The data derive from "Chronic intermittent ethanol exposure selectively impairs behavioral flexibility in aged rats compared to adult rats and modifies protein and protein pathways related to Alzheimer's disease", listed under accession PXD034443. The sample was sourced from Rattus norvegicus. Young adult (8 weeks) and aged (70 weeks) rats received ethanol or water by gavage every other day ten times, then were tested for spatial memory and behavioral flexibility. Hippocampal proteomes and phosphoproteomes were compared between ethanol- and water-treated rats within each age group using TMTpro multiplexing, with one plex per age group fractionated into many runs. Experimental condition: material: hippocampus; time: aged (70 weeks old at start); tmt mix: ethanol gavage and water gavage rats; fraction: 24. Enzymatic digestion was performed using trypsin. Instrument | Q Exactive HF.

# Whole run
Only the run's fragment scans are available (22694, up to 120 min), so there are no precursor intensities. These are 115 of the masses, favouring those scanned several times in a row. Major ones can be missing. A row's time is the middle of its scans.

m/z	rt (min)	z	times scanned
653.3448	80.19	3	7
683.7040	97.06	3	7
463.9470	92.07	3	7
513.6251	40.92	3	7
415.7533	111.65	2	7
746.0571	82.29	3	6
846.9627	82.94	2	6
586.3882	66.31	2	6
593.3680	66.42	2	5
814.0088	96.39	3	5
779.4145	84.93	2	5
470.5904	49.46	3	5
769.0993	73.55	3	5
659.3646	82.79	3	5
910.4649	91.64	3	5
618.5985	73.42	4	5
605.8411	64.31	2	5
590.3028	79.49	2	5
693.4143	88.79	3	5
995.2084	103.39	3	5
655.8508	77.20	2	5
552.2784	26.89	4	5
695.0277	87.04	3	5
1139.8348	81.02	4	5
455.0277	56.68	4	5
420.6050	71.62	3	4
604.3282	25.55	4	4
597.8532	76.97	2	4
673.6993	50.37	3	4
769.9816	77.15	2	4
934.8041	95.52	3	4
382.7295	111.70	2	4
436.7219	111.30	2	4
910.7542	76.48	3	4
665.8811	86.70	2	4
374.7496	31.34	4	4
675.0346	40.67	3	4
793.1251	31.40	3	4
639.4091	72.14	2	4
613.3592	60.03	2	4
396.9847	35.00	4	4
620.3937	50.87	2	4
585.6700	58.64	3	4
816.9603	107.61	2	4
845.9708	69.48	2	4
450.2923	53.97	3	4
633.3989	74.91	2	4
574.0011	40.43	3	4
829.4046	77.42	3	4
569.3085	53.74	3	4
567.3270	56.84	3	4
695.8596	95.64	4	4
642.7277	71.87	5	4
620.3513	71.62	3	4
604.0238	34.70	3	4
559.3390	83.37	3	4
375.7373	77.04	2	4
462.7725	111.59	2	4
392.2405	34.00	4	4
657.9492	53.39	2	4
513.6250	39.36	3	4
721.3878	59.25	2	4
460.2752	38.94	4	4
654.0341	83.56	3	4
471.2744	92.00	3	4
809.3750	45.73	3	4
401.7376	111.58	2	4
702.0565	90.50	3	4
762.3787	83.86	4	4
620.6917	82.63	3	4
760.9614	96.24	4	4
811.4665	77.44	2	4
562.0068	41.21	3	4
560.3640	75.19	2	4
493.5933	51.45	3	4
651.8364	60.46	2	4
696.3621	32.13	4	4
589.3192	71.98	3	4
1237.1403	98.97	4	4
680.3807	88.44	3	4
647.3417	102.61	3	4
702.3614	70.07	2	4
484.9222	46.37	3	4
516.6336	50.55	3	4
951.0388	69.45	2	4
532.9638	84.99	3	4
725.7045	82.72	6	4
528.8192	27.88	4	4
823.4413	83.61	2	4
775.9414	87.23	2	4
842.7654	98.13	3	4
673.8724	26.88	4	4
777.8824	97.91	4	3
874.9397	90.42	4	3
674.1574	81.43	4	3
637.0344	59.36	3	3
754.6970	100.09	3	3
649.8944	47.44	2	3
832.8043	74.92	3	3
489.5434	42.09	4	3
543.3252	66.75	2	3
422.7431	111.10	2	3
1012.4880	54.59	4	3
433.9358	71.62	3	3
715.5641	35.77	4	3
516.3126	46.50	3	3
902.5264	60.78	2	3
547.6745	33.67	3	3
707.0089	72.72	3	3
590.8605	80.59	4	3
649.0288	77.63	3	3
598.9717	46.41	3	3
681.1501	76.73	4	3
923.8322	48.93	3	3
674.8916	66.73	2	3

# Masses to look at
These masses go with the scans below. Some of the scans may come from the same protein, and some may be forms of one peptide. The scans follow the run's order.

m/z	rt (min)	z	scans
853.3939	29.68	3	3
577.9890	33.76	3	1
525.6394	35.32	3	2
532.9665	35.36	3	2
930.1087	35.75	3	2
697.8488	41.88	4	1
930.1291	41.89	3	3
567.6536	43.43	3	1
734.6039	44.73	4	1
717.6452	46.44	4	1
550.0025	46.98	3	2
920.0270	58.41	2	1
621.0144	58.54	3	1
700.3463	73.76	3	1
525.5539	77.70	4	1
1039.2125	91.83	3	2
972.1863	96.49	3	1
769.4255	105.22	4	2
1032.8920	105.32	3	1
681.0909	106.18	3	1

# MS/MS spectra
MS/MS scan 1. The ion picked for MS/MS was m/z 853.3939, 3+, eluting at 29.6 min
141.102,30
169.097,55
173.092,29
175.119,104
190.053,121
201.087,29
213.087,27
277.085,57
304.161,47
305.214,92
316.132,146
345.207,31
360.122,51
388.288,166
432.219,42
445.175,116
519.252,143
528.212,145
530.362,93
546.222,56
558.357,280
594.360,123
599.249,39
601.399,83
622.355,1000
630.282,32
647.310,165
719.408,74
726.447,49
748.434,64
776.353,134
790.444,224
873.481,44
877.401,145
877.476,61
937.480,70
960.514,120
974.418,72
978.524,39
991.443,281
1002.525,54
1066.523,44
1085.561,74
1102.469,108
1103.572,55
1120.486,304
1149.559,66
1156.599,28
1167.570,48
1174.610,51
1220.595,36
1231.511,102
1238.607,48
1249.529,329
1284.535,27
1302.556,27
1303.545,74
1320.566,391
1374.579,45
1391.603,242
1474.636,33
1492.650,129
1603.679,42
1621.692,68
Peptide: (ac)-M(ox)K(tmtpro)PAM(ox)ETAAEENTEQSQER 0.99
Marked peaks: 175.119 [y1], 304.161 [y2], 432.219 [y3], 519.252 [y4], 647.310 [y5], 776.353 [y6], 877.401 [y7], 991.443 [y8], 1120.486 [y9], 1249.529 [y10], 1320.566 [y11], 1391.603 [y12], 1492.650 [y13], 1621.692 [y14], 190.053 [b1], 622.355 [b2], 719.408 [b3], 790.444 [b4], 937.480 [b5], 1066.523 [b6], 1167.570 [b7], 1238.607 [b8], 630.282 [y5-NH3], 974.418 [y8-NH3], 1102.469 [y9-H2O], 1231.511 [y10-H2O], 1302.556 [y11-H2O], 1303.545 [y11-NH3], 1374.579 [y12-NH3], 1474.636 [y13-H2O], 1603.679 [y14-H2O], 558.357 [b2-CH4SO], 726.447 [b4-CH4SO], 873.481 [b5-CH4SO], 1002.525 [b6-CH4SO], 1103.572 [b7-CH4SO], 1149.559 [b7-H2O], 1174.610 [b8-CH4SO], 1220.595 [b8-H2O], 594.360 [a2], 141.102 [internal PA-CO], 169.097 [internal PA], 173.092 [internal TA], 201.087 [internal AE], 277.085 [internal M(ox)E], 316.132 [internal PAM(ox)], 445.175 [internal PAM(ox)E], 530.362 [internal K(tmtpro)P], 546.222 [internal PAM(ox)ET], 601.399 [internal K(tmtpro)PA], 748.434 [internal K(tmtpro)PAM(ox)], 305.214 [tag ion]

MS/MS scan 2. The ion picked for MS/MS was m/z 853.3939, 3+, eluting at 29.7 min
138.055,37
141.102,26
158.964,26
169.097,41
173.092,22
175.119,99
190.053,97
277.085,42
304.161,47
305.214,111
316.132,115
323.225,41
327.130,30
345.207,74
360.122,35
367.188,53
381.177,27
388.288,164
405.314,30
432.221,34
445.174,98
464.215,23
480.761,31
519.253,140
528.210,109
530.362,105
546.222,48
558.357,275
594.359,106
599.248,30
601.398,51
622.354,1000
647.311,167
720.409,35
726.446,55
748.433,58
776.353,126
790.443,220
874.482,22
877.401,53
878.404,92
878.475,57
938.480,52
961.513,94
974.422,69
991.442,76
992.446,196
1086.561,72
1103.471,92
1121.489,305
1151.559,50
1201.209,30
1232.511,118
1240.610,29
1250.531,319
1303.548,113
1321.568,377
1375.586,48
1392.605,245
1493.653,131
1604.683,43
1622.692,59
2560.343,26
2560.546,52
The same precursor as scan 1 and at about the same time. Recurring here: scan 1's y1, y2, y3, y4, y5, y6, y7 and y8.
Peptide: (ac)-M(ox)K(tmtpro)PAM(ox)ETAAEENTEQSQER 0.99
Marked peaks: 175.119 [y1], 304.161 [y2], 432.221 [y3], 519.253 [y4], 647.311 [y5], 776.353 [y6], 877.401 [y7], 991.442 [y8], 190.053 [b1], 622.354 [b2], 790.443 [b4], 974.422 [y8-NH3], 1232.511 [y10-NH3], 1303.548 [y11-NH3], 558.357 [b2-CH4SO], 726.446 [b4-CH4SO], 594.359 [a2], 316.132 [internal PAM(ox)], 445.174 [internal PAM(ox)E], 546.222 [internal PAM(ox)ET], 601.398 [internal K(tmtpro)PA], 748.433 [internal K(tmtpro)PAM(ox)], 305.214 [tag ion]

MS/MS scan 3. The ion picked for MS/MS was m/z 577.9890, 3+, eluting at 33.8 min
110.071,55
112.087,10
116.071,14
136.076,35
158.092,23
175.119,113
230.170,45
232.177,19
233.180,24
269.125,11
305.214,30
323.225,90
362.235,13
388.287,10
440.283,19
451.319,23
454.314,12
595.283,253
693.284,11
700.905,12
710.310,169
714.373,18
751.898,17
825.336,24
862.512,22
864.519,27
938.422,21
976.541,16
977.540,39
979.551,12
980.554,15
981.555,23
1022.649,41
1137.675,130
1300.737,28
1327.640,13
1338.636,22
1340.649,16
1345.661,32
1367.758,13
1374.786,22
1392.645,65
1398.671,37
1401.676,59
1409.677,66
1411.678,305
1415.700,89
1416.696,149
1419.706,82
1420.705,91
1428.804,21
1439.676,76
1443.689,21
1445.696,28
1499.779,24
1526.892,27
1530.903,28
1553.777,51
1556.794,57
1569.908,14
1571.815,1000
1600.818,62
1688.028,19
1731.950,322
Peptide: (tmtpro)-GK(tmtpro)LDDYQER 0.99
Marked peaks: 175.119 [y1], 595.283 [y4], 710.310 [y5], 825.336 [y6], 938.422 [y7], 362.235 [b1], 454.314 [b3²⁺], 1022.649 [b4], 1137.675 [b5], 1300.737 [b6], 1428.804 [b7], 158.092 [y1-NH3], 693.284 [y5-NH3], 1731.950 [prec], 112.087 [R-NH3 immonium], 136.076 [Y immonium], 305.214 [tag ion]

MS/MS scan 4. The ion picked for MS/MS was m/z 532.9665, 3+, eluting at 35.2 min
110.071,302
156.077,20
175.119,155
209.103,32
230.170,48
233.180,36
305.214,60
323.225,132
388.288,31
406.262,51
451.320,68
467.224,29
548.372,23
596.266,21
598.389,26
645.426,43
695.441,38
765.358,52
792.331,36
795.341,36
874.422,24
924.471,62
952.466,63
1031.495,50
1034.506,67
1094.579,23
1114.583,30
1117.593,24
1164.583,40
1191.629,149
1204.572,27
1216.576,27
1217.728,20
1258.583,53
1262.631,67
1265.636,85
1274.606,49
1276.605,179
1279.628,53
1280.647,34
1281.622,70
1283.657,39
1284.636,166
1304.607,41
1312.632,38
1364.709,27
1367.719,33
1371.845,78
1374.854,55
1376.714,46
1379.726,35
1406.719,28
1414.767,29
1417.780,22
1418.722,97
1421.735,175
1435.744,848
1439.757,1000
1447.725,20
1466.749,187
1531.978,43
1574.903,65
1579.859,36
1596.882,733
Peptide: (tmtpro)-TPPGSGEPPK(tmtpro) with a sodium ion in place of a proton (+21.982 Da); the site is not settled 0.40
Marked peaks: 451.320 [y1], 548.372 [y2], 645.426 [y3], 1094.579 [y8], 1191.629 [y9], 406.262 [b1], 952.466 [b7], 924.471 [a7], 1596.882 [prec], 305.214 [tag ion]

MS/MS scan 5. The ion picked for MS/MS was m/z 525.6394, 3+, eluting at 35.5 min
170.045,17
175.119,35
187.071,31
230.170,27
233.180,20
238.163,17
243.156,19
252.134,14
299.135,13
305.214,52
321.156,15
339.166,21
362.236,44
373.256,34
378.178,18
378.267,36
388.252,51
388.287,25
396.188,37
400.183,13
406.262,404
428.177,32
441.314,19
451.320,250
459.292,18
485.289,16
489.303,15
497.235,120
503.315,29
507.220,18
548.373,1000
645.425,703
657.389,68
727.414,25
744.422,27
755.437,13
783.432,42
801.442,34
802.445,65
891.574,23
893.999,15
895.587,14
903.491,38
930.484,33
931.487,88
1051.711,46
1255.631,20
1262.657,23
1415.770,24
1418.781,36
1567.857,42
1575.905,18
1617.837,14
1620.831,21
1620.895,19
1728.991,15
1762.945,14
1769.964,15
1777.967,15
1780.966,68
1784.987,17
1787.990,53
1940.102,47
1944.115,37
Peptide: (tmtpro)-TPPGSGEPPK(tmtpro) 0.99
Marked peaks: 451.320 [y1], 548.373 [y2], 645.425 [y3], 406.262 [b1], 503.315 [b2], 657.389 [b4], 744.422 [b5], 801.442 [b6], 930.484 [b7], 783.432 [b6-H2O], 378.267 [a1], 187.071 [internal GE], 252.134 [internal PPG], 299.135 [internal PGSG], 339.166 [internal PPGS], 396.188 [internal PPGSG], 428.177 [internal PGSGE], 305.214 [tag ion]

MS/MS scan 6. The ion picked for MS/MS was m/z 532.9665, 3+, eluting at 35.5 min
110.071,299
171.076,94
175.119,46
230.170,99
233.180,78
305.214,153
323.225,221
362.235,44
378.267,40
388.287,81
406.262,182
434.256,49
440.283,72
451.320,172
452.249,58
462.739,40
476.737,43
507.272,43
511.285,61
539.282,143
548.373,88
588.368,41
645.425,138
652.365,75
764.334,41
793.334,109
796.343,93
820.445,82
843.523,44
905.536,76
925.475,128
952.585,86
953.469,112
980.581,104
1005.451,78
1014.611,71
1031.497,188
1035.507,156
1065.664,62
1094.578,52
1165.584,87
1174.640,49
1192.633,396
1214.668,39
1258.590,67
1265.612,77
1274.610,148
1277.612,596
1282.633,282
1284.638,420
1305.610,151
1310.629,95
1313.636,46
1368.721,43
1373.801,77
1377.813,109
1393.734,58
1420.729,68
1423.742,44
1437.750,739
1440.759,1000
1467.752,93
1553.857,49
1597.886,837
Peptide: (tmtpro)-TPPGSGEPPK(tmtpro) with a sodium ion in place of a proton (+21.982 Da); the site is not settled 0.40
Marked peaks: 451.320 [y1], 548.373 [y2], 645.425 [y3], 1094.578 [y8], 406.262 [b1], 539.282 [y8-NH3²⁺], 378.267 [a1], 305.214 [tag ion]

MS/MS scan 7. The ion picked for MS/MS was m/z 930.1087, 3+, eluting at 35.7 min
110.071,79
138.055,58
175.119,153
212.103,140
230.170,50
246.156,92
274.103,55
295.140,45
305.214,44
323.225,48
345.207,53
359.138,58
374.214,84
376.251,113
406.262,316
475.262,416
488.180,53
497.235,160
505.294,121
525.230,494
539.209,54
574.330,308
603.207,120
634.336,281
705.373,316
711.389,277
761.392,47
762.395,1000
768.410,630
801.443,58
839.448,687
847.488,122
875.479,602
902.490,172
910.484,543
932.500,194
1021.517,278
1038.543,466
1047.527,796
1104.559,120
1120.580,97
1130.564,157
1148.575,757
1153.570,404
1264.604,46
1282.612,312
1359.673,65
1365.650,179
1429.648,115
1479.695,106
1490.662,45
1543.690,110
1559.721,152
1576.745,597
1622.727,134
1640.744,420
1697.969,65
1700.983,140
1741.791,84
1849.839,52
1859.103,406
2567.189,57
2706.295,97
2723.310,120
Peptide: (tmtpro)-AEEAGIGDTPNM(ox)EDQAAGHVTQAR 0.99
Marked peaks: 175.119 [y1], 246.156 [y2], 374.214 [y3], 475.262 [y4], 574.330 [y5], 711.389 [y6], 768.410 [y7], 839.448 [y8], 910.484 [y9], 1038.543 [y10], 1153.570 [y11], 1282.612 [y12], 1429.648 [y13], 1543.690 [y14], 1640.744 [y15], 1741.791 [y16], 376.251 [b1], 505.294 [b2], 634.336 [b3], 705.373 [b4], 762.395 [b5], 875.479 [b6], 932.500 [b7], 1047.527 [b8], 1148.575 [b9], 1359.673 [b11], 1021.517 [y10-NH3], 1264.604 [y12-H2O], 1365.650 [y13-CH4SO], 1479.695 [y14-CH4SO], 1576.745 [y15-CH4SO], 1622.727 [y15-H2O], 1849.839 [y18-CH4SO], 1130.564 [b9-H2O], 847.488 [a6], 1120.580 [a9], 212.103 [internal PN], 274.103 [internal GDT], 359.138 [internal PNM(ox)], 488.180 [internal PNM(ox)E], 603.207 [internal PNM(ox)ED], 110.071 [H immonium], 305.214 [tag ion]

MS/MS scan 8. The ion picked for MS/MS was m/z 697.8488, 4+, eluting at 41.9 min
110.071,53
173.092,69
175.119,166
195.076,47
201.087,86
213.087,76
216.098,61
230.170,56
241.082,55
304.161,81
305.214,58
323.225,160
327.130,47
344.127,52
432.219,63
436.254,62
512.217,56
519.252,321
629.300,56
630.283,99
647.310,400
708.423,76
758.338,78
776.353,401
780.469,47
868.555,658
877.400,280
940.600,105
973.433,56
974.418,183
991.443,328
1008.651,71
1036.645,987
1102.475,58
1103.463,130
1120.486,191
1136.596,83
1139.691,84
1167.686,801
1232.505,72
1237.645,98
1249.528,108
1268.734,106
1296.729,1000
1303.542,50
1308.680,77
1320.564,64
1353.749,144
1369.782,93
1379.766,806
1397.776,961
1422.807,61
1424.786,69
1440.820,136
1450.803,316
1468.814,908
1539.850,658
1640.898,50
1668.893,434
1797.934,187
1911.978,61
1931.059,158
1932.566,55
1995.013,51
Compared with scan 1, this peptide measures about 230.21 Da heavier. The peaks in common include that scan's y4, y5, y6, y7, y8, y9, y10 and y11. Shifted by that mass: scan 1's b5 to 1167.686, b6 to 1296.729, b7 to 1397.776, b8 to 1468.814.
Peptide: (tmtpro)-MK(tmtpro)PAMETAAEENTEQSQER 0.99
Marked peaks: 175.119 [y1], 304.161 [y2], 432.219 [y3], 519.252 [y4], 647.310 [y5], 776.353 [y6], 877.400 [y7], 991.443 [y8], 1120.486 [y9], 1249.528 [y10], 1320.564 [y11], 436.254 [b1], 868.555 [b2], 1036.645 [b4], 1167.686 [b5], 1296.729 [b6], 1397.776 [b7], 1468.814 [b8], 1539.850 [b9], 1668.893 [b10], 1797.934 [b11], 1911.978 [b12], 629.300 [y5-H2O], 630.283 [y5-NH3], 758.338 [y6-H2O], 973.433 [y8-H2O], 974.418 [y8-NH3], 1102.475 [y9-H2O], 1103.463 [y9-NH3], 1232.505 [y10-NH3], 1303.542 [y11-NH3], 1379.766 [b7-H2O], 1450.803 [b8-H2O], 1995.013 [b13-H2O], 1008.651 [a4], 1139.691 [a5], 1268.734 [a6], 1369.782 [a7], 1440.820 [a8], 1640.898 [a10], 173.092 [internal TA], 201.087 [internal AE], 216.098 [internal NT], 305.214 [tag ion]

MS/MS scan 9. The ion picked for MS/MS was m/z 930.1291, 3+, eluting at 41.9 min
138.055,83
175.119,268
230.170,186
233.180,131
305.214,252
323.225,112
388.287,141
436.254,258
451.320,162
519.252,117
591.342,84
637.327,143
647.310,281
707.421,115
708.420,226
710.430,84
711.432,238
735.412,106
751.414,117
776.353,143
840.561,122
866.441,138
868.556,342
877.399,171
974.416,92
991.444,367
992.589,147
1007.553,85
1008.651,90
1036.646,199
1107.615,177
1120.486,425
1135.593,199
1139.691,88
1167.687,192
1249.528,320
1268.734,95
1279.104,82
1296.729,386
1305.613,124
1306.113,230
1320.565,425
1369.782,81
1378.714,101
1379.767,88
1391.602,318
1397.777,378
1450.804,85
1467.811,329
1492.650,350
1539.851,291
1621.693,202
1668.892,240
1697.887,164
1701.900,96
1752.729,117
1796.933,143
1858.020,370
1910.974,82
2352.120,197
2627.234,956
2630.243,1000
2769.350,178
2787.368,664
Same neutral mass as scan 8, in a different charge state and at about the same time. Shared peaks include scan 8's y4, y5, y6, y7, y8, y9, y10 and y11.
Peptide: (tmtpro)-MK(tmtpro)PAMETAAEENTEQSQER 0.99
Marked peaks: 175.119 [y1], 519.252 [y4], 647.310 [y5], 776.353 [y6], 877.399 [y7], 991.444 [y8], 1120.486 [y9], 1249.528 [y10], 1320.565 [y11], 1391.602 [y12], 1492.650 [y13], 1621.693 [y14], 1752.729 [y15], 436.254 [b1], 868.556 [b2], 1036.646 [b4], 1167.687 [b5], 1296.729 [b6], 1397.777 [b7], 1539.851 [b9], 1668.892 [b10], 974.416 [y8-NH3], 1379.767 [b7-H2O], 1450.804 [b8-H2O], 840.561 [a2], 1008.651 [a4], 1139.691 [a5], 1268.734 [a6], 1369.782 [a7], 305.214 [tag ion]

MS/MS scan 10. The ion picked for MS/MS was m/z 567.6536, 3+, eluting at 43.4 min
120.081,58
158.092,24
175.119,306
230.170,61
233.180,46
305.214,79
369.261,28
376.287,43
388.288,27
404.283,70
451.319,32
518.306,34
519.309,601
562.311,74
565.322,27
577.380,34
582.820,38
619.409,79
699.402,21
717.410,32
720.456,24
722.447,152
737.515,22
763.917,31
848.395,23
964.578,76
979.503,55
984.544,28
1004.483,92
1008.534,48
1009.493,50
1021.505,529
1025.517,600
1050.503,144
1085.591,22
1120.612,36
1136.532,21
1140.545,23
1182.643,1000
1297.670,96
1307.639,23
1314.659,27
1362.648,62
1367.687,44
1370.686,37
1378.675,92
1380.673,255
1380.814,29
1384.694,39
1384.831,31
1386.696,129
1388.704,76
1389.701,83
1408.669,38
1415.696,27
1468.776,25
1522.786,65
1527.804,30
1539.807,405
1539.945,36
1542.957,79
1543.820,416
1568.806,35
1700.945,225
Peptide: (tmtpro)-VDPTFDK(tmtpro)DR 0.99
Marked peaks: 175.119 [y1], 722.447 [y3], 984.544 [y5], 1085.591 [y6], 1182.643 [y7], 1297.670 [y8], 404.283 [b1], 519.309 [b2], 717.410 [b4], 979.503 [b6], 763.917 [b8²⁺], 158.092 [y1-NH3], 582.820 [y7-H2O²⁺], 699.402 [b4-H2O], 376.287 [a1], 1700.945 [prec], 1008.534 [internal PTFDK(tmtpro)D], 120.081 [F immonium], 305.214 [tag ion]

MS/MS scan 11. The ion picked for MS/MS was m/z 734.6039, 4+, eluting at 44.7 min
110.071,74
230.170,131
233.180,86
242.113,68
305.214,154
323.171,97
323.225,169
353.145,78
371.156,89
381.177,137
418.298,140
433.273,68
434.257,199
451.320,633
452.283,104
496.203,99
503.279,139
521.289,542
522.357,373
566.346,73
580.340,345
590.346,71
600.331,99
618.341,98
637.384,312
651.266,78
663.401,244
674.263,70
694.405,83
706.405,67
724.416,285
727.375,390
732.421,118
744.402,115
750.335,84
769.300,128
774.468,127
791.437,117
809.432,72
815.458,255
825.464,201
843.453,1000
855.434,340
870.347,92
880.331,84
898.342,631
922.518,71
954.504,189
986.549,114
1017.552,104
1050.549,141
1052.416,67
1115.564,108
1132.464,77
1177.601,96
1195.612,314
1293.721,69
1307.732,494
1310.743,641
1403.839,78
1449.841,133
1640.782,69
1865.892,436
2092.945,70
Peptide: (tmtpro)-ESPPQPPADDGSEEPGSETSDAK(tmtpro) 0.99
Marked peaks: 451.320 [y1], 522.357 [y2], 637.384 [y3], 724.416 [y4], 825.464 [y5], 954.504 [y6], 1195.612 [y9], 2092.945 [y18], 434.257 [b1], 521.289 [b2], 618.341 [b3], 843.453 [b5], 706.405 [y4-H2O], 1177.601 [y9-H2O], 503.279 [b2-H2O], 600.331 [b3-H2O], 590.346 [a3], 815.458 [a5], 242.113 [internal PGS], 323.171 [internal PPQ], 371.156 [internal EPGS], 381.177 [internal PPAD], 496.203 [internal PPADD], 305.214 [tag ion]

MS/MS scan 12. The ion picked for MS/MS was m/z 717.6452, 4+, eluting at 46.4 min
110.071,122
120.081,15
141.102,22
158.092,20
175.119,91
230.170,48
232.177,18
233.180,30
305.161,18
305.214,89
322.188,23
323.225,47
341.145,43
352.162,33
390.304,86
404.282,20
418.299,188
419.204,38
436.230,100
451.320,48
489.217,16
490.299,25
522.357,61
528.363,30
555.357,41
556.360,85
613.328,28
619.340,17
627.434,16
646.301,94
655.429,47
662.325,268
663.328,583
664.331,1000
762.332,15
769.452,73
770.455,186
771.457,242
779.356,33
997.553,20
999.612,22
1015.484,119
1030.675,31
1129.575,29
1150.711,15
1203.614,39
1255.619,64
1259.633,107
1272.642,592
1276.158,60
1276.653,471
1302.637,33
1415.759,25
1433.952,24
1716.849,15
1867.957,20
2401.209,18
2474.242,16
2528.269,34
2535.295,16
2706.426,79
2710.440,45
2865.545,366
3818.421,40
Peptide: (tmtpro)-FK(tmtpro)DSEENEEVK(tmtpro)ETTLR via the M+1 peak 0.80
Marked peaks: 175.119 [y1], 490.299 [y4], 619.340 [y5], 1150.711 [y7], 1867.957 [y13], 999.612 [b3], 1716.849 [b9], 158.092 [y1-NH3], 120.081 [F immonium], 305.214 [tag ion]

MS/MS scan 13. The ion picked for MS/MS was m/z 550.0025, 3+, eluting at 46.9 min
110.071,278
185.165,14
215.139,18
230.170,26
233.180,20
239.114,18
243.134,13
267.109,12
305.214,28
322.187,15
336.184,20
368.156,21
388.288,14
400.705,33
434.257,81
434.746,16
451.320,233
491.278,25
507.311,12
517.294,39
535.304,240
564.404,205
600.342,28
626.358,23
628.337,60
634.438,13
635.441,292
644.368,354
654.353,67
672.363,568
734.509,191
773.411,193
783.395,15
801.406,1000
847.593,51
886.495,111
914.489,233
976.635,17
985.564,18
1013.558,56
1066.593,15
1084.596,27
Peptide: (tmtpro)-ETHEIVAIK(tmtpro) 0.90 / (tmtpro)-ETHEIVALK(tmtpro) 0.10
The I/L forms fit the peaks equally well.
Marked peaks, taking the likeliest candidate: 451.320 [y1], 564.404 [y2], 635.441 [y3], 734.509 [y4], 847.593 [y5], 976.635 [y6], 434.257 [b1], 535.304 [b2], 672.363 [b3], 801.406 [b4], 914.489 [b5], 1013.558 [b6], 1084.596 [b7], 517.294 [b2-H2O], 654.353 [b3-H2O], 783.395 [b4-H2O], 1066.593 [b7-H2O], 507.311 [a2], 644.368 [a3], 773.411 [a4], 886.495 [a5], 985.564 [a6], 215.139 [internal EI-CO], 239.114 [internal TH], 243.134 [internal EI], 267.109 [internal HE], 368.156 [internal THE], 110.071 [H immonium], 305.214 [tag ion]

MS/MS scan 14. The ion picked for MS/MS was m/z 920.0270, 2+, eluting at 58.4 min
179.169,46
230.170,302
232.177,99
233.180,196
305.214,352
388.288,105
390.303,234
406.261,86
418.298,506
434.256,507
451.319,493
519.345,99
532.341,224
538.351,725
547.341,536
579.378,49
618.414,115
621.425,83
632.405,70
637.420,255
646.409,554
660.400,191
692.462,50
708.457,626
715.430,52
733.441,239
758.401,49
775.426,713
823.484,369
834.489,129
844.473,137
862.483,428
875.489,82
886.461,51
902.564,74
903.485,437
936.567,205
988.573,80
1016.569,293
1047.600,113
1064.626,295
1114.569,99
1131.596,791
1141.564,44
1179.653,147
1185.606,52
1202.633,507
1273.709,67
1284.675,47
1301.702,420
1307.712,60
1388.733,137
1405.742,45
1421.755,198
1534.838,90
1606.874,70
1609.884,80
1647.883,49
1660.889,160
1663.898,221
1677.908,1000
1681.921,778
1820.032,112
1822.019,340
Peptide: (tmtpro)-LNQDQLDAVSK(tmtpro) 0.99
Marked peaks: 451.319 [y1], 538.351 [y2], 637.420 [y3], 708.457 [y4], 823.484 [y5], 936.567 [y6], 1064.626 [y7], 1179.653 [y8], 1307.712 [y9], 1421.755 [y10], 418.298 [b1], 532.341 [b2], 660.400 [b3], 775.426 [b4], 903.485 [b5], 1016.569 [b6], 1131.596 [b7], 1202.633 [b8], 1301.702 [b9], 1388.733 [b10], 1047.600 [y7-NH3], 758.401 [b4-NH3], 886.461 [b5-NH3], 1114.569 [b7-NH3], 1185.606 [b8-NH3], 1284.675 [b9-NH3], 390.303 [a1], 632.405 [a3], 875.489 [a5], 988.573 [a6], 1273.709 [a9], 305.214 [tag ion]

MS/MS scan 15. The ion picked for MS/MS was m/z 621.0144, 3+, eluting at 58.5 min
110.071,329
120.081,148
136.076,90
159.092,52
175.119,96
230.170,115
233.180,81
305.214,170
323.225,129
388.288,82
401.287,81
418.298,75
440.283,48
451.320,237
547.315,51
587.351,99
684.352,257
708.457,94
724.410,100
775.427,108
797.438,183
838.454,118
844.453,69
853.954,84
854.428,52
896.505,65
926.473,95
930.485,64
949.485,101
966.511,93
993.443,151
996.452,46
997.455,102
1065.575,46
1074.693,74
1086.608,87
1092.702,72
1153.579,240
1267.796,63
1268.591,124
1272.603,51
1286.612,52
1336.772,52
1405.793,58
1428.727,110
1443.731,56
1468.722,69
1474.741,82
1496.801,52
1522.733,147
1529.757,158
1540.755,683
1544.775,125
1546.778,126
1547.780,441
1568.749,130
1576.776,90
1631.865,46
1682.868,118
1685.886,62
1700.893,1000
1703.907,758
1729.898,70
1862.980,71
Peptide: (tmtpro)-LNQDQLDAVSK(tmtpro) with a sodium ion in place of a proton (+21.982 Da); the site is not settled 0.30
Marked peaks: 451.320 [y1], 708.457 [y4], 1086.608 [y7], 1443.731 [y10], 418.298 [b1], 775.427 [b4], 1153.579 [b7], 305.214 [tag ion]

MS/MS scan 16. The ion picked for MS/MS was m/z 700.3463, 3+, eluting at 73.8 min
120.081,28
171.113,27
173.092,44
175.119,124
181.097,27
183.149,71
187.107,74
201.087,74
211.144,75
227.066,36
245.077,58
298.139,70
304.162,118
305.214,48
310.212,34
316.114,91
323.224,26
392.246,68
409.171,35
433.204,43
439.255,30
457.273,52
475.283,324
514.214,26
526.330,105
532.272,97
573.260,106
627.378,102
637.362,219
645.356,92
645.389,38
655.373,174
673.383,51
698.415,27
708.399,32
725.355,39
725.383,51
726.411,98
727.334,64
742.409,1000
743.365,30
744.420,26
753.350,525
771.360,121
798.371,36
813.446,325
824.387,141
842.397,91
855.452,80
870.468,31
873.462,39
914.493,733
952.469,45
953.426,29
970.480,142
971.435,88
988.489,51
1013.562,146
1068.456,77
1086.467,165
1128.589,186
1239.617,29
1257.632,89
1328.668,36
Peptide: (tmtpro)-ST(ph)PTAEDVTAPLVEER 0.98
Marked peaks: 175.119 [y1], 304.162 [y2], 433.204 [y3], 532.272 [y4], 645.356 [y5], 742.409 [y6], 813.446 [y7], 914.493 [y8], 1013.562 [y9], 1128.589 [y10], 1257.632 [y11], 1328.668 [y12], 392.246 [b1], 573.260 [b2], 771.360 [b4], 842.397 [b5], 971.435 [b6], 1086.467 [b7], 725.383 [y6-NH3], 1239.617 [y11-H2O], 475.283 [b2-H3PO4], 673.383 [b4-H3PO4], 753.350 [b4-H2O], 744.420 [b5-H3PO4], 824.387 [b5-H2O], 873.462 [b6-H3PO4], 953.426 [b6-H2O], 988.489 [b7-H3PO4], 1068.456 [b7-H2O], 743.365 [a4], 173.092 [internal TA], 183.149 [internal PL-CO], 201.087 [internal AE], 211.144 [internal PL], 227.066 [internal ED-H2O], 245.077 [internal ED], 310.212 [internal PLV], 316.114 [internal AED], 439.255 [internal PLVE], 514.214 [internal PTAED], 305.214 [tag ion]

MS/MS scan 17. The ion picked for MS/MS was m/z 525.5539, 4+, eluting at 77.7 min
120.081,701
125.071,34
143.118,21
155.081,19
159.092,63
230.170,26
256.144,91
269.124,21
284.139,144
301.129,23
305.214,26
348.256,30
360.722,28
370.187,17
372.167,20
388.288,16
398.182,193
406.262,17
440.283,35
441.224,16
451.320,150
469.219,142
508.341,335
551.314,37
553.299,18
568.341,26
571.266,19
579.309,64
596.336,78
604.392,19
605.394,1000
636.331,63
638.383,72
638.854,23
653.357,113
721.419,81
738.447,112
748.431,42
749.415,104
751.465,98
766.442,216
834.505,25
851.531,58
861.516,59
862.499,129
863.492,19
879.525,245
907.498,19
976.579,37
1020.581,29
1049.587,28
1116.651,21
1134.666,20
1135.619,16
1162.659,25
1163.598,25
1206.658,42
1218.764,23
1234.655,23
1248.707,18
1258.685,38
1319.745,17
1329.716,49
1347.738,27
Peptide: (tmtpro)-QYGIIPWNAFPGK(tmtpro) 0.99
Marked peaks: 451.320 [y1], 508.341 [y2], 605.394 [y3], 596.336 [b2], 653.357 [b3], 766.442 [b4], 879.525 [b5], 976.579 [b6], 1162.659 [b7], 1347.738 [b9], 579.309 [b2-NH3], 636.331 [b3-NH3], 748.431 [b4-H2O], 749.415 [b4-NH3], 861.516 [b5-H2O], 862.499 [b5-NH3], 1258.685 [b8-H2O], 1329.716 [b9-H2O], 568.341 [a2], 738.447 [a4], 851.531 [a5], 1134.666 [a7], 1319.745 [a9], 155.081 [internal PG], 256.144 [internal PW-CO], 284.139 [internal PW], 301.129 [internal WN], 372.167 [internal WNA], 398.182 [internal PWN], 469.219 [internal PWNA], 120.081 [F immonium], 159.092 [W immonium], 305.214 [tag ion]

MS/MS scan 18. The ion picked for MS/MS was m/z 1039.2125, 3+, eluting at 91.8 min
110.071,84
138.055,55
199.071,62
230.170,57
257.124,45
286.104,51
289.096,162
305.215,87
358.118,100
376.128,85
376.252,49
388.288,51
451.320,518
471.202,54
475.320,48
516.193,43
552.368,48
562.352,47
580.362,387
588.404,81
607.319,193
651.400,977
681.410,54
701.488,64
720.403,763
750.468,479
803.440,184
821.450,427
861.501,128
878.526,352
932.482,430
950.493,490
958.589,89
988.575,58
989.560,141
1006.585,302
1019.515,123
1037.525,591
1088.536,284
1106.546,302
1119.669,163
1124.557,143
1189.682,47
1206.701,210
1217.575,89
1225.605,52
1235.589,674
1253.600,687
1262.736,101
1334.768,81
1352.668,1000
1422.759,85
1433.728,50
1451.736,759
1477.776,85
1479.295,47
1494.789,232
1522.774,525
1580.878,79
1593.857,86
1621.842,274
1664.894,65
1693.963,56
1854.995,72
Peptide: (tmtpro)-GNMITESSEVVAVC(cam)QSLQQVAEK(tmtpro) 0.99
Marked peaks: 451.320 [y1], 580.362 [y2], 651.400 [y3], 750.468 [y4], 878.526 [y5], 1006.585 [y6], 1119.669 [y7], 1206.701 [y8], 1334.768 [y9], 1494.789 [y10], 1593.857 [y11], 1664.894 [y12], 607.319 [b3], 720.403 [b4], 821.450 [b5], 950.493 [b6], 1037.525 [b7], 1124.557 [b8], 1253.600 [b9], 1352.668 [b10], 1451.736 [b11], 1522.774 [b12], 1621.842 [b13], 562.352 [y2-H2O], 861.501 [y5-NH3], 988.575 [y6-H2O], 989.560 [y6-NH3], 1189.682 [y8-NH3], 1477.776 [y10-NH3], 803.440 [b5-H2O], 932.482 [b6-H2O], 1019.515 [b7-H2O], 1106.546 [b8-H2O], 1235.589 [b9-H2O], 1433.728 [b11-H2O], 1225.605 [a9], 257.124 [internal QQ], 289.096 [internal C(cam)Q], 358.118 [internal C(cam)QS-H2O], 376.128 [internal C(cam)QS], 305.215 [tag ion]
Apparently also in the isolation window: (tmtpro)-AVIIQELENQHLC(cam)PEQILETK(tmtpro) (3+), giving 475.320 [b2], 552.368 [y2], 588.404 [b3], 681.410 [y3], 701.488 [b4], 958.589 [b6]

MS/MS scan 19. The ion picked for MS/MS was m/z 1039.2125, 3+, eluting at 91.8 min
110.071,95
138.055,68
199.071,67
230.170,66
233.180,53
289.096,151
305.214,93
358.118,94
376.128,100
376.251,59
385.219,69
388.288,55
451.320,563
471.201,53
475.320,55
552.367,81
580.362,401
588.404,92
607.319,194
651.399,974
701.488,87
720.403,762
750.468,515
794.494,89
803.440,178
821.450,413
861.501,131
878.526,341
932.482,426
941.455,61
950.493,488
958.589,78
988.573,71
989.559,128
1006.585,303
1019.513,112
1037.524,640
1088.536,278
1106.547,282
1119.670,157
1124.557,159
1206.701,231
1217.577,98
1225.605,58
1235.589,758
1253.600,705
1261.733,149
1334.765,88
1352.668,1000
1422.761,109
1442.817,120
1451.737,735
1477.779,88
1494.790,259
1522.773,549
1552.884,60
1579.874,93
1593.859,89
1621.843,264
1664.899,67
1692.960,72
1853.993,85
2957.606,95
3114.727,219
Same precursor as scan 18 and at about the same time. The peaks in common include that scan's y5, y6, y7, y8, y9, y10, y11 and y12.
Peptide: (tmtpro)-GNMITESSEVVAVC(cam)QSLQQVAEK(tmtpro) 0.99
Marked peaks: 451.320 [y1], 580.362 [y2], 651.399 [y3], 750.468 [y4], 878.526 [y5], 1006.585 [y6], 1119.670 [y7], 1206.701 [y8], 1334.765 [y9], 1494.790 [y10], 1593.859 [y11], 1664.899 [y12], 607.319 [b3], 720.403 [b4], 821.450 [b5], 950.493 [b6], 1037.524 [b7], 1124.557 [b8], 1253.600 [b9], 1352.668 [b10], 1451.737 [b11], 1522.773 [b12], 1621.843 [b13], 861.501 [y5-NH3], 988.573 [y6-H2O], 989.559 [y6-NH3], 803.440 [b5-H2O], 932.482 [b6-H2O], 1019.513 [b7-H2O], 1106.547 [b8-H2O], 1235.589 [b9-H2O], 1225.605 [a9], 289.096 [internal C(cam)Q], 358.118 [internal C(cam)QS-H2O], 376.128 [internal C(cam)QS], 305.214 [tag ion]
Apparently also in the isolation window: (tmtpro)-AVIIQELENQHLC(cam)PEQILETK(tmtpro) (3+), giving 475.320 [b2], 552.367 [y2], 588.404 [b3], 701.488 [b4], 794.494 [y4], 958.589 [b6], 1261.733 [y8], 1442.817 [b10], 1579.874 [b11], 1692.960 [b12]

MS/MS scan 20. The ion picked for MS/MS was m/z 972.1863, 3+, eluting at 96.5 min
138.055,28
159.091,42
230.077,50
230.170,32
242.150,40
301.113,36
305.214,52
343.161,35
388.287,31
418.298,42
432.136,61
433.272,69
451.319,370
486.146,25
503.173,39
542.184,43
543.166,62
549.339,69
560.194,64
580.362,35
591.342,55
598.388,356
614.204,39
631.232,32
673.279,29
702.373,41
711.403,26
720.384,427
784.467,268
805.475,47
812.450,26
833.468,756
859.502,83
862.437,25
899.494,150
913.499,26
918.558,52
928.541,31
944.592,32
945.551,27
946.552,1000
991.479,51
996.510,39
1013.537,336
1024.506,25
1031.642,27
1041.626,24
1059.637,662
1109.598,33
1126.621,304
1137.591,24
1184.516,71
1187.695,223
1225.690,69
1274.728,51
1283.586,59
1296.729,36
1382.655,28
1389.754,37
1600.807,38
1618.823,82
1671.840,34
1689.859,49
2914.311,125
Peptide: (tmtpro)-QGTELLIQSDNDAVINDWFK(tmtpro) 0.99
Marked peaks: 451.319 [y1], 598.388 [y2], 784.467 [y3], 899.494 [y4], 1013.537 [y5], 1126.621 [y6], 1225.690 [y7], 1296.729 [y8], 433.272 [b1], 591.342 [b3], 720.384 [b4], 833.468 [b5], 946.552 [b6], 1059.637 [b7], 1187.695 [b8], 1274.728 [b9], 1389.754 [b10], 1618.823 [b12], 1689.859 [b13], 996.510 [y5-NH3], 1109.598 [y6-NH3], 702.373 [b4-H2O], 928.541 [b6-H2O], 1041.626 [b7-H2O], 1600.807 [b12-H2O], 1671.840 [b13-H2O], 805.475 [a5], 918.558 [a6], 1031.642 [a7], 230.077 [internal DN], 242.150 [internal IQ], 301.113 [internal NDA], 343.161 [internal IND], 432.136 [internal SDND], 159.091 [W immonium], 305.214 [tag ion]

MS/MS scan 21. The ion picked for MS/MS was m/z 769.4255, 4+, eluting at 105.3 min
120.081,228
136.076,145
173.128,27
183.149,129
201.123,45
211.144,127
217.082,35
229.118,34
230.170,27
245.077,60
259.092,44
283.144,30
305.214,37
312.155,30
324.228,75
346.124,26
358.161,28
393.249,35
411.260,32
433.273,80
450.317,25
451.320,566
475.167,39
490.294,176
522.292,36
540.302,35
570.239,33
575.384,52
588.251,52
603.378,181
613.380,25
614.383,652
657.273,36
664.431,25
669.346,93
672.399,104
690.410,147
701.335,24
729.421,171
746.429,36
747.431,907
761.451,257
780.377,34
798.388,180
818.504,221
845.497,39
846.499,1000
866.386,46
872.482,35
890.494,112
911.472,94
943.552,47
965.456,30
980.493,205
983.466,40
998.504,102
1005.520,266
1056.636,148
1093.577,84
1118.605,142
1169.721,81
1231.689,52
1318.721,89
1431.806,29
Peptide: (tmtpro)-QGLSGVPILSEEELSLLDEFYK(tmtpro) 0.99
Marked peaks: 451.320 [y1], 614.383 [y2], 761.451 [y3], 890.494 [y4], 1005.520 [y5], 1118.605 [y6], 1231.689 [y7], 1318.721 [y8], 1431.806 [y9], 433.273 [b1], 490.294 [b2], 603.378 [b3], 690.410 [b4], 747.431 [b5], 846.499 [b6], 943.552 [b7], 1056.636 [b8], 1169.721 [b9], 872.482 [y4-H2O], 672.399 [b4-H2O], 729.421 [b5-H2O], 575.384 [a3], 818.504 [a6], 173.128 [internal LS-CO], 183.149 [internal PI-CO], 201.123 [internal LS], 211.144 [internal PI], 217.082 [internal SE], 229.118 [internal LD], 245.077 [internal DE], 259.092 [internal EE], 324.228 [internal PIL], 346.124 [internal SEE], 358.161 [internal LDE], 411.260 [internal PILS], 475.167 [internal SEEE], 540.302 [internal PILSE], 669.346 [internal PILSEE], 120.081 [F immonium], 136.076 [Y immonium], 305.214 [tag ion]

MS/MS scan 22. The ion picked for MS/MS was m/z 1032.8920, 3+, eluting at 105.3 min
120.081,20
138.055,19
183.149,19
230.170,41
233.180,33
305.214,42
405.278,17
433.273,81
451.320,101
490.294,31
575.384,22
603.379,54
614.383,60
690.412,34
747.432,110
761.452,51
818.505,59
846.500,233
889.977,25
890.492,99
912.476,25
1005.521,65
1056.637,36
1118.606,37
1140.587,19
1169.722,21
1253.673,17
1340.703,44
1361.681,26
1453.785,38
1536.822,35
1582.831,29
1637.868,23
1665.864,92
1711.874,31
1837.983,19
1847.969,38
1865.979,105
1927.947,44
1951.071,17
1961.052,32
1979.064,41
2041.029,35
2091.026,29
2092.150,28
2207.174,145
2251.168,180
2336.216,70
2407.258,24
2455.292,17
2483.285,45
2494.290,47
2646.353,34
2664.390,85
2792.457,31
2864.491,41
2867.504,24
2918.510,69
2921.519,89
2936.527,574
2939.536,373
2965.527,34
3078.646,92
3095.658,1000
Compared with scan 21, this peptide measures about 21.98 Da heavier. The peaks in common include scan 21's b8, b9, y1, y2, y3, y4, y5 and y6.
Peptide: (tmtpro)-QGLSGVPILSEEELSLLDEFYK(tmtpro) + a sodium ion in place of a proton (+21.982 Da) (site open) 0.90
Marked peaks: 451.320 [y1], 614.383 [y2], 761.452 [y3], 890.492 [y4], 1005.521 [y5], 1118.606 [y6], 1582.831 [y10], 1711.874 [y11], 1927.947 [y13], 2041.029 [y14], 2251.168 [y16], 2407.258 [y18], 2494.290 [y19], 2664.390 [y21], 433.273 [b1], 490.294 [b2], 603.379 [b3], 690.412 [b4], 747.432 [b5], 846.500 [b6], 1056.637 [b8], 1169.722 [b9], 1665.864 [b13], 1865.979 [b15], 1979.064 [b16], 2092.150 [b17], 2207.174 [b18], 2336.216 [b19], 2483.285 [b20], 2646.353 [b21], 1847.969 [b15-H2O], 1961.052 [b16-H2O], 405.278 [a1], 575.384 [a3], 818.505 [a6], 1637.868 [a13], 1837.983 [a15], 1951.071 [a16], 2455.292 [a20], 120.081 [F immonium], 305.214 [tag ion]

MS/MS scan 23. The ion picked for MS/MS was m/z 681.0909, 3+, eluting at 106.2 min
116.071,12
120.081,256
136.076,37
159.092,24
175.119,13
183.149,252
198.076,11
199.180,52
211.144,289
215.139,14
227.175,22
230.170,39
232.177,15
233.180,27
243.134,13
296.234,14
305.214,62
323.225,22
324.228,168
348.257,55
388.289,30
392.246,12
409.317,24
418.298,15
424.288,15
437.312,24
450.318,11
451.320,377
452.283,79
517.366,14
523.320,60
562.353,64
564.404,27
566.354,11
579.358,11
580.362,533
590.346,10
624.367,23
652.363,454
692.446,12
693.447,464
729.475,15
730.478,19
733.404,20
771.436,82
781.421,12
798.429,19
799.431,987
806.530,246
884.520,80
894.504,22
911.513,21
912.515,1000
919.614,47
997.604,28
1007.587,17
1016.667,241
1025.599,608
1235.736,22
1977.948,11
Peptide: (tmtpro)-FAEFLLPLLIEK(tmtpro) 0.99
Marked peaks: 451.320 [y1], 580.362 [y2], 693.447 [y3], 806.530 [y4], 919.614 [y5], 1016.667 [y6], 452.283 [b1], 523.320 [b2], 652.363 [b3], 799.431 [b4], 912.515 [b5], 1025.599 [b6], 1235.736 [b8], 562.353 [y2-H2O], 781.421 [b4-H2O], 894.504 [b5-H2O], 1007.587 [b6-H2O], 424.288 [a1], 624.367 [a3], 771.436 [a4], 884.520 [a5], 997.604 [a6], 183.149 [internal LP-CO], 199.180 [internal LL-CO], 211.144 [internal LP], 215.139 [internal IE-CO], 227.175 [internal LL], 243.134 [internal IE], 324.228 [internal LLP], 437.312 [internal LLPL], 566.354 [internal PLLIE], 120.081 [F immonium], 305.214 [tag ion]

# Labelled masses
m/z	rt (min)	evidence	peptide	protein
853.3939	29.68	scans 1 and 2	(ac)-M(ox)K(tmtpro)PAM(ox)ETAAEENTEQSQER	Gpm6b
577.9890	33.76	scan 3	(tmtpro)-GK(tmtpro)LDDYQER	Caprin1
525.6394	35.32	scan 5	(tmtpro)-TPPGSGEPPK(tmtpro)	Mapt
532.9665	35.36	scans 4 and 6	(tmtpro)-TPPGSGEPPK(tmtpro) and a sodium ion in place of a proton (+21.982 Da), position not fixed by the fragments (only a guess)	Mapt, if the peptide is right
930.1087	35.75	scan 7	(tmtpro)-AEEAGIGDTPNM(ox)EDQAAGHVTQAR	a variant or close relative of Mapt
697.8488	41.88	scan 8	(tmtpro)-MK(tmtpro)PAMETAAEENTEQSQER	Gpm6b
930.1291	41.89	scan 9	(tmtpro)-MK(tmtpro)PAMETAAEENTEQSQER	Gpm6b
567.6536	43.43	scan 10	(tmtpro)-VDPTFDK(tmtpro)DR	Timm44
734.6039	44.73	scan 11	(tmtpro)-ESPPQPPADDGSEEPGSETSDAK(tmtpro)	Mapt
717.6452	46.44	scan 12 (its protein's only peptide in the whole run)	(tmtpro)-FK(tmtpro)DSEENEEVK(tmtpro)ETTLR via the M+1 peak (uncertain)	Cdkl5, if the peptide is right (rests on one peptide)
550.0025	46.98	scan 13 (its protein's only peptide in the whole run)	(tmtpro)-ETHEIVAIK(tmtpro)	Cdkl5 (rests on one peptide)
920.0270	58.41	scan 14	(tmtpro)-LNQDQLDAVSK(tmtpro)	Caprin1
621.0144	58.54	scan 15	(tmtpro)-LNQDQLDAVSK(tmtpro) + a sodium ion in place of a proton (+21.982 Da) (site open) (only a guess)	Caprin1, if the peptide is right
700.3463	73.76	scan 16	(tmtpro)-ST(ph)PTAEDVTAPLVEER	Mapt
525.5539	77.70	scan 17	(tmtpro)-QYGIIPWNAFPGK(tmtpro)	Gpm6b
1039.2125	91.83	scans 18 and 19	(tmtpro)-GNMITESSEVVAVC(cam)QSLQQVAEK(tmtpro)	Mms19
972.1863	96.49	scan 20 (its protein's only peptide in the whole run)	(tmtpro)-QGTELLIQSDNDAVINDWFK(tmtpro)	Arhgap12 (rests on one peptide)
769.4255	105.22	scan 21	(tmtpro)-QGLSGVPILSEEELSLLDEFYK(tmtpro)	Caprin1
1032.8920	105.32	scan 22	(tmtpro)-QGLSGVPILSEEELSLLDEFYK(tmtpro) with a sodium ion in place of a proton (+21.982 Da); the site is not settled	Caprin1
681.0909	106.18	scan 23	(tmtpro)-FAEFLLPLLIEK(tmtpro)	Mms19

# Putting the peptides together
- Scans 1, 2, 8, 9 and 17: 2 peptides of Glycoprotein m6b (Gpm6b, A0A0G2JZB8). These scans cover residues 1-19 and 231-243 of its 328 residues.
- Scans 3, 14, 21 and 22: 3 peptides of Caprin-1 (Caprin1, Q5M9G3). These scans cover residues 71-79, 86-96 and 168-189 of its 707 residues. Scan 15 may belong here too.
- Scans 5, 7, 11 and 16: 4 peptides of Microtubule-associated protein tau (Mapt, P19332) or of its close relatives. Scans 4 and 6 may belong here too.
- Scans 18, 19 and 23: 2 peptides of MMS19 nucleotide excision repair protein (Mms19, M0R6T4). These scans cover residues 256-267 and 587-609 of its 1031 residues.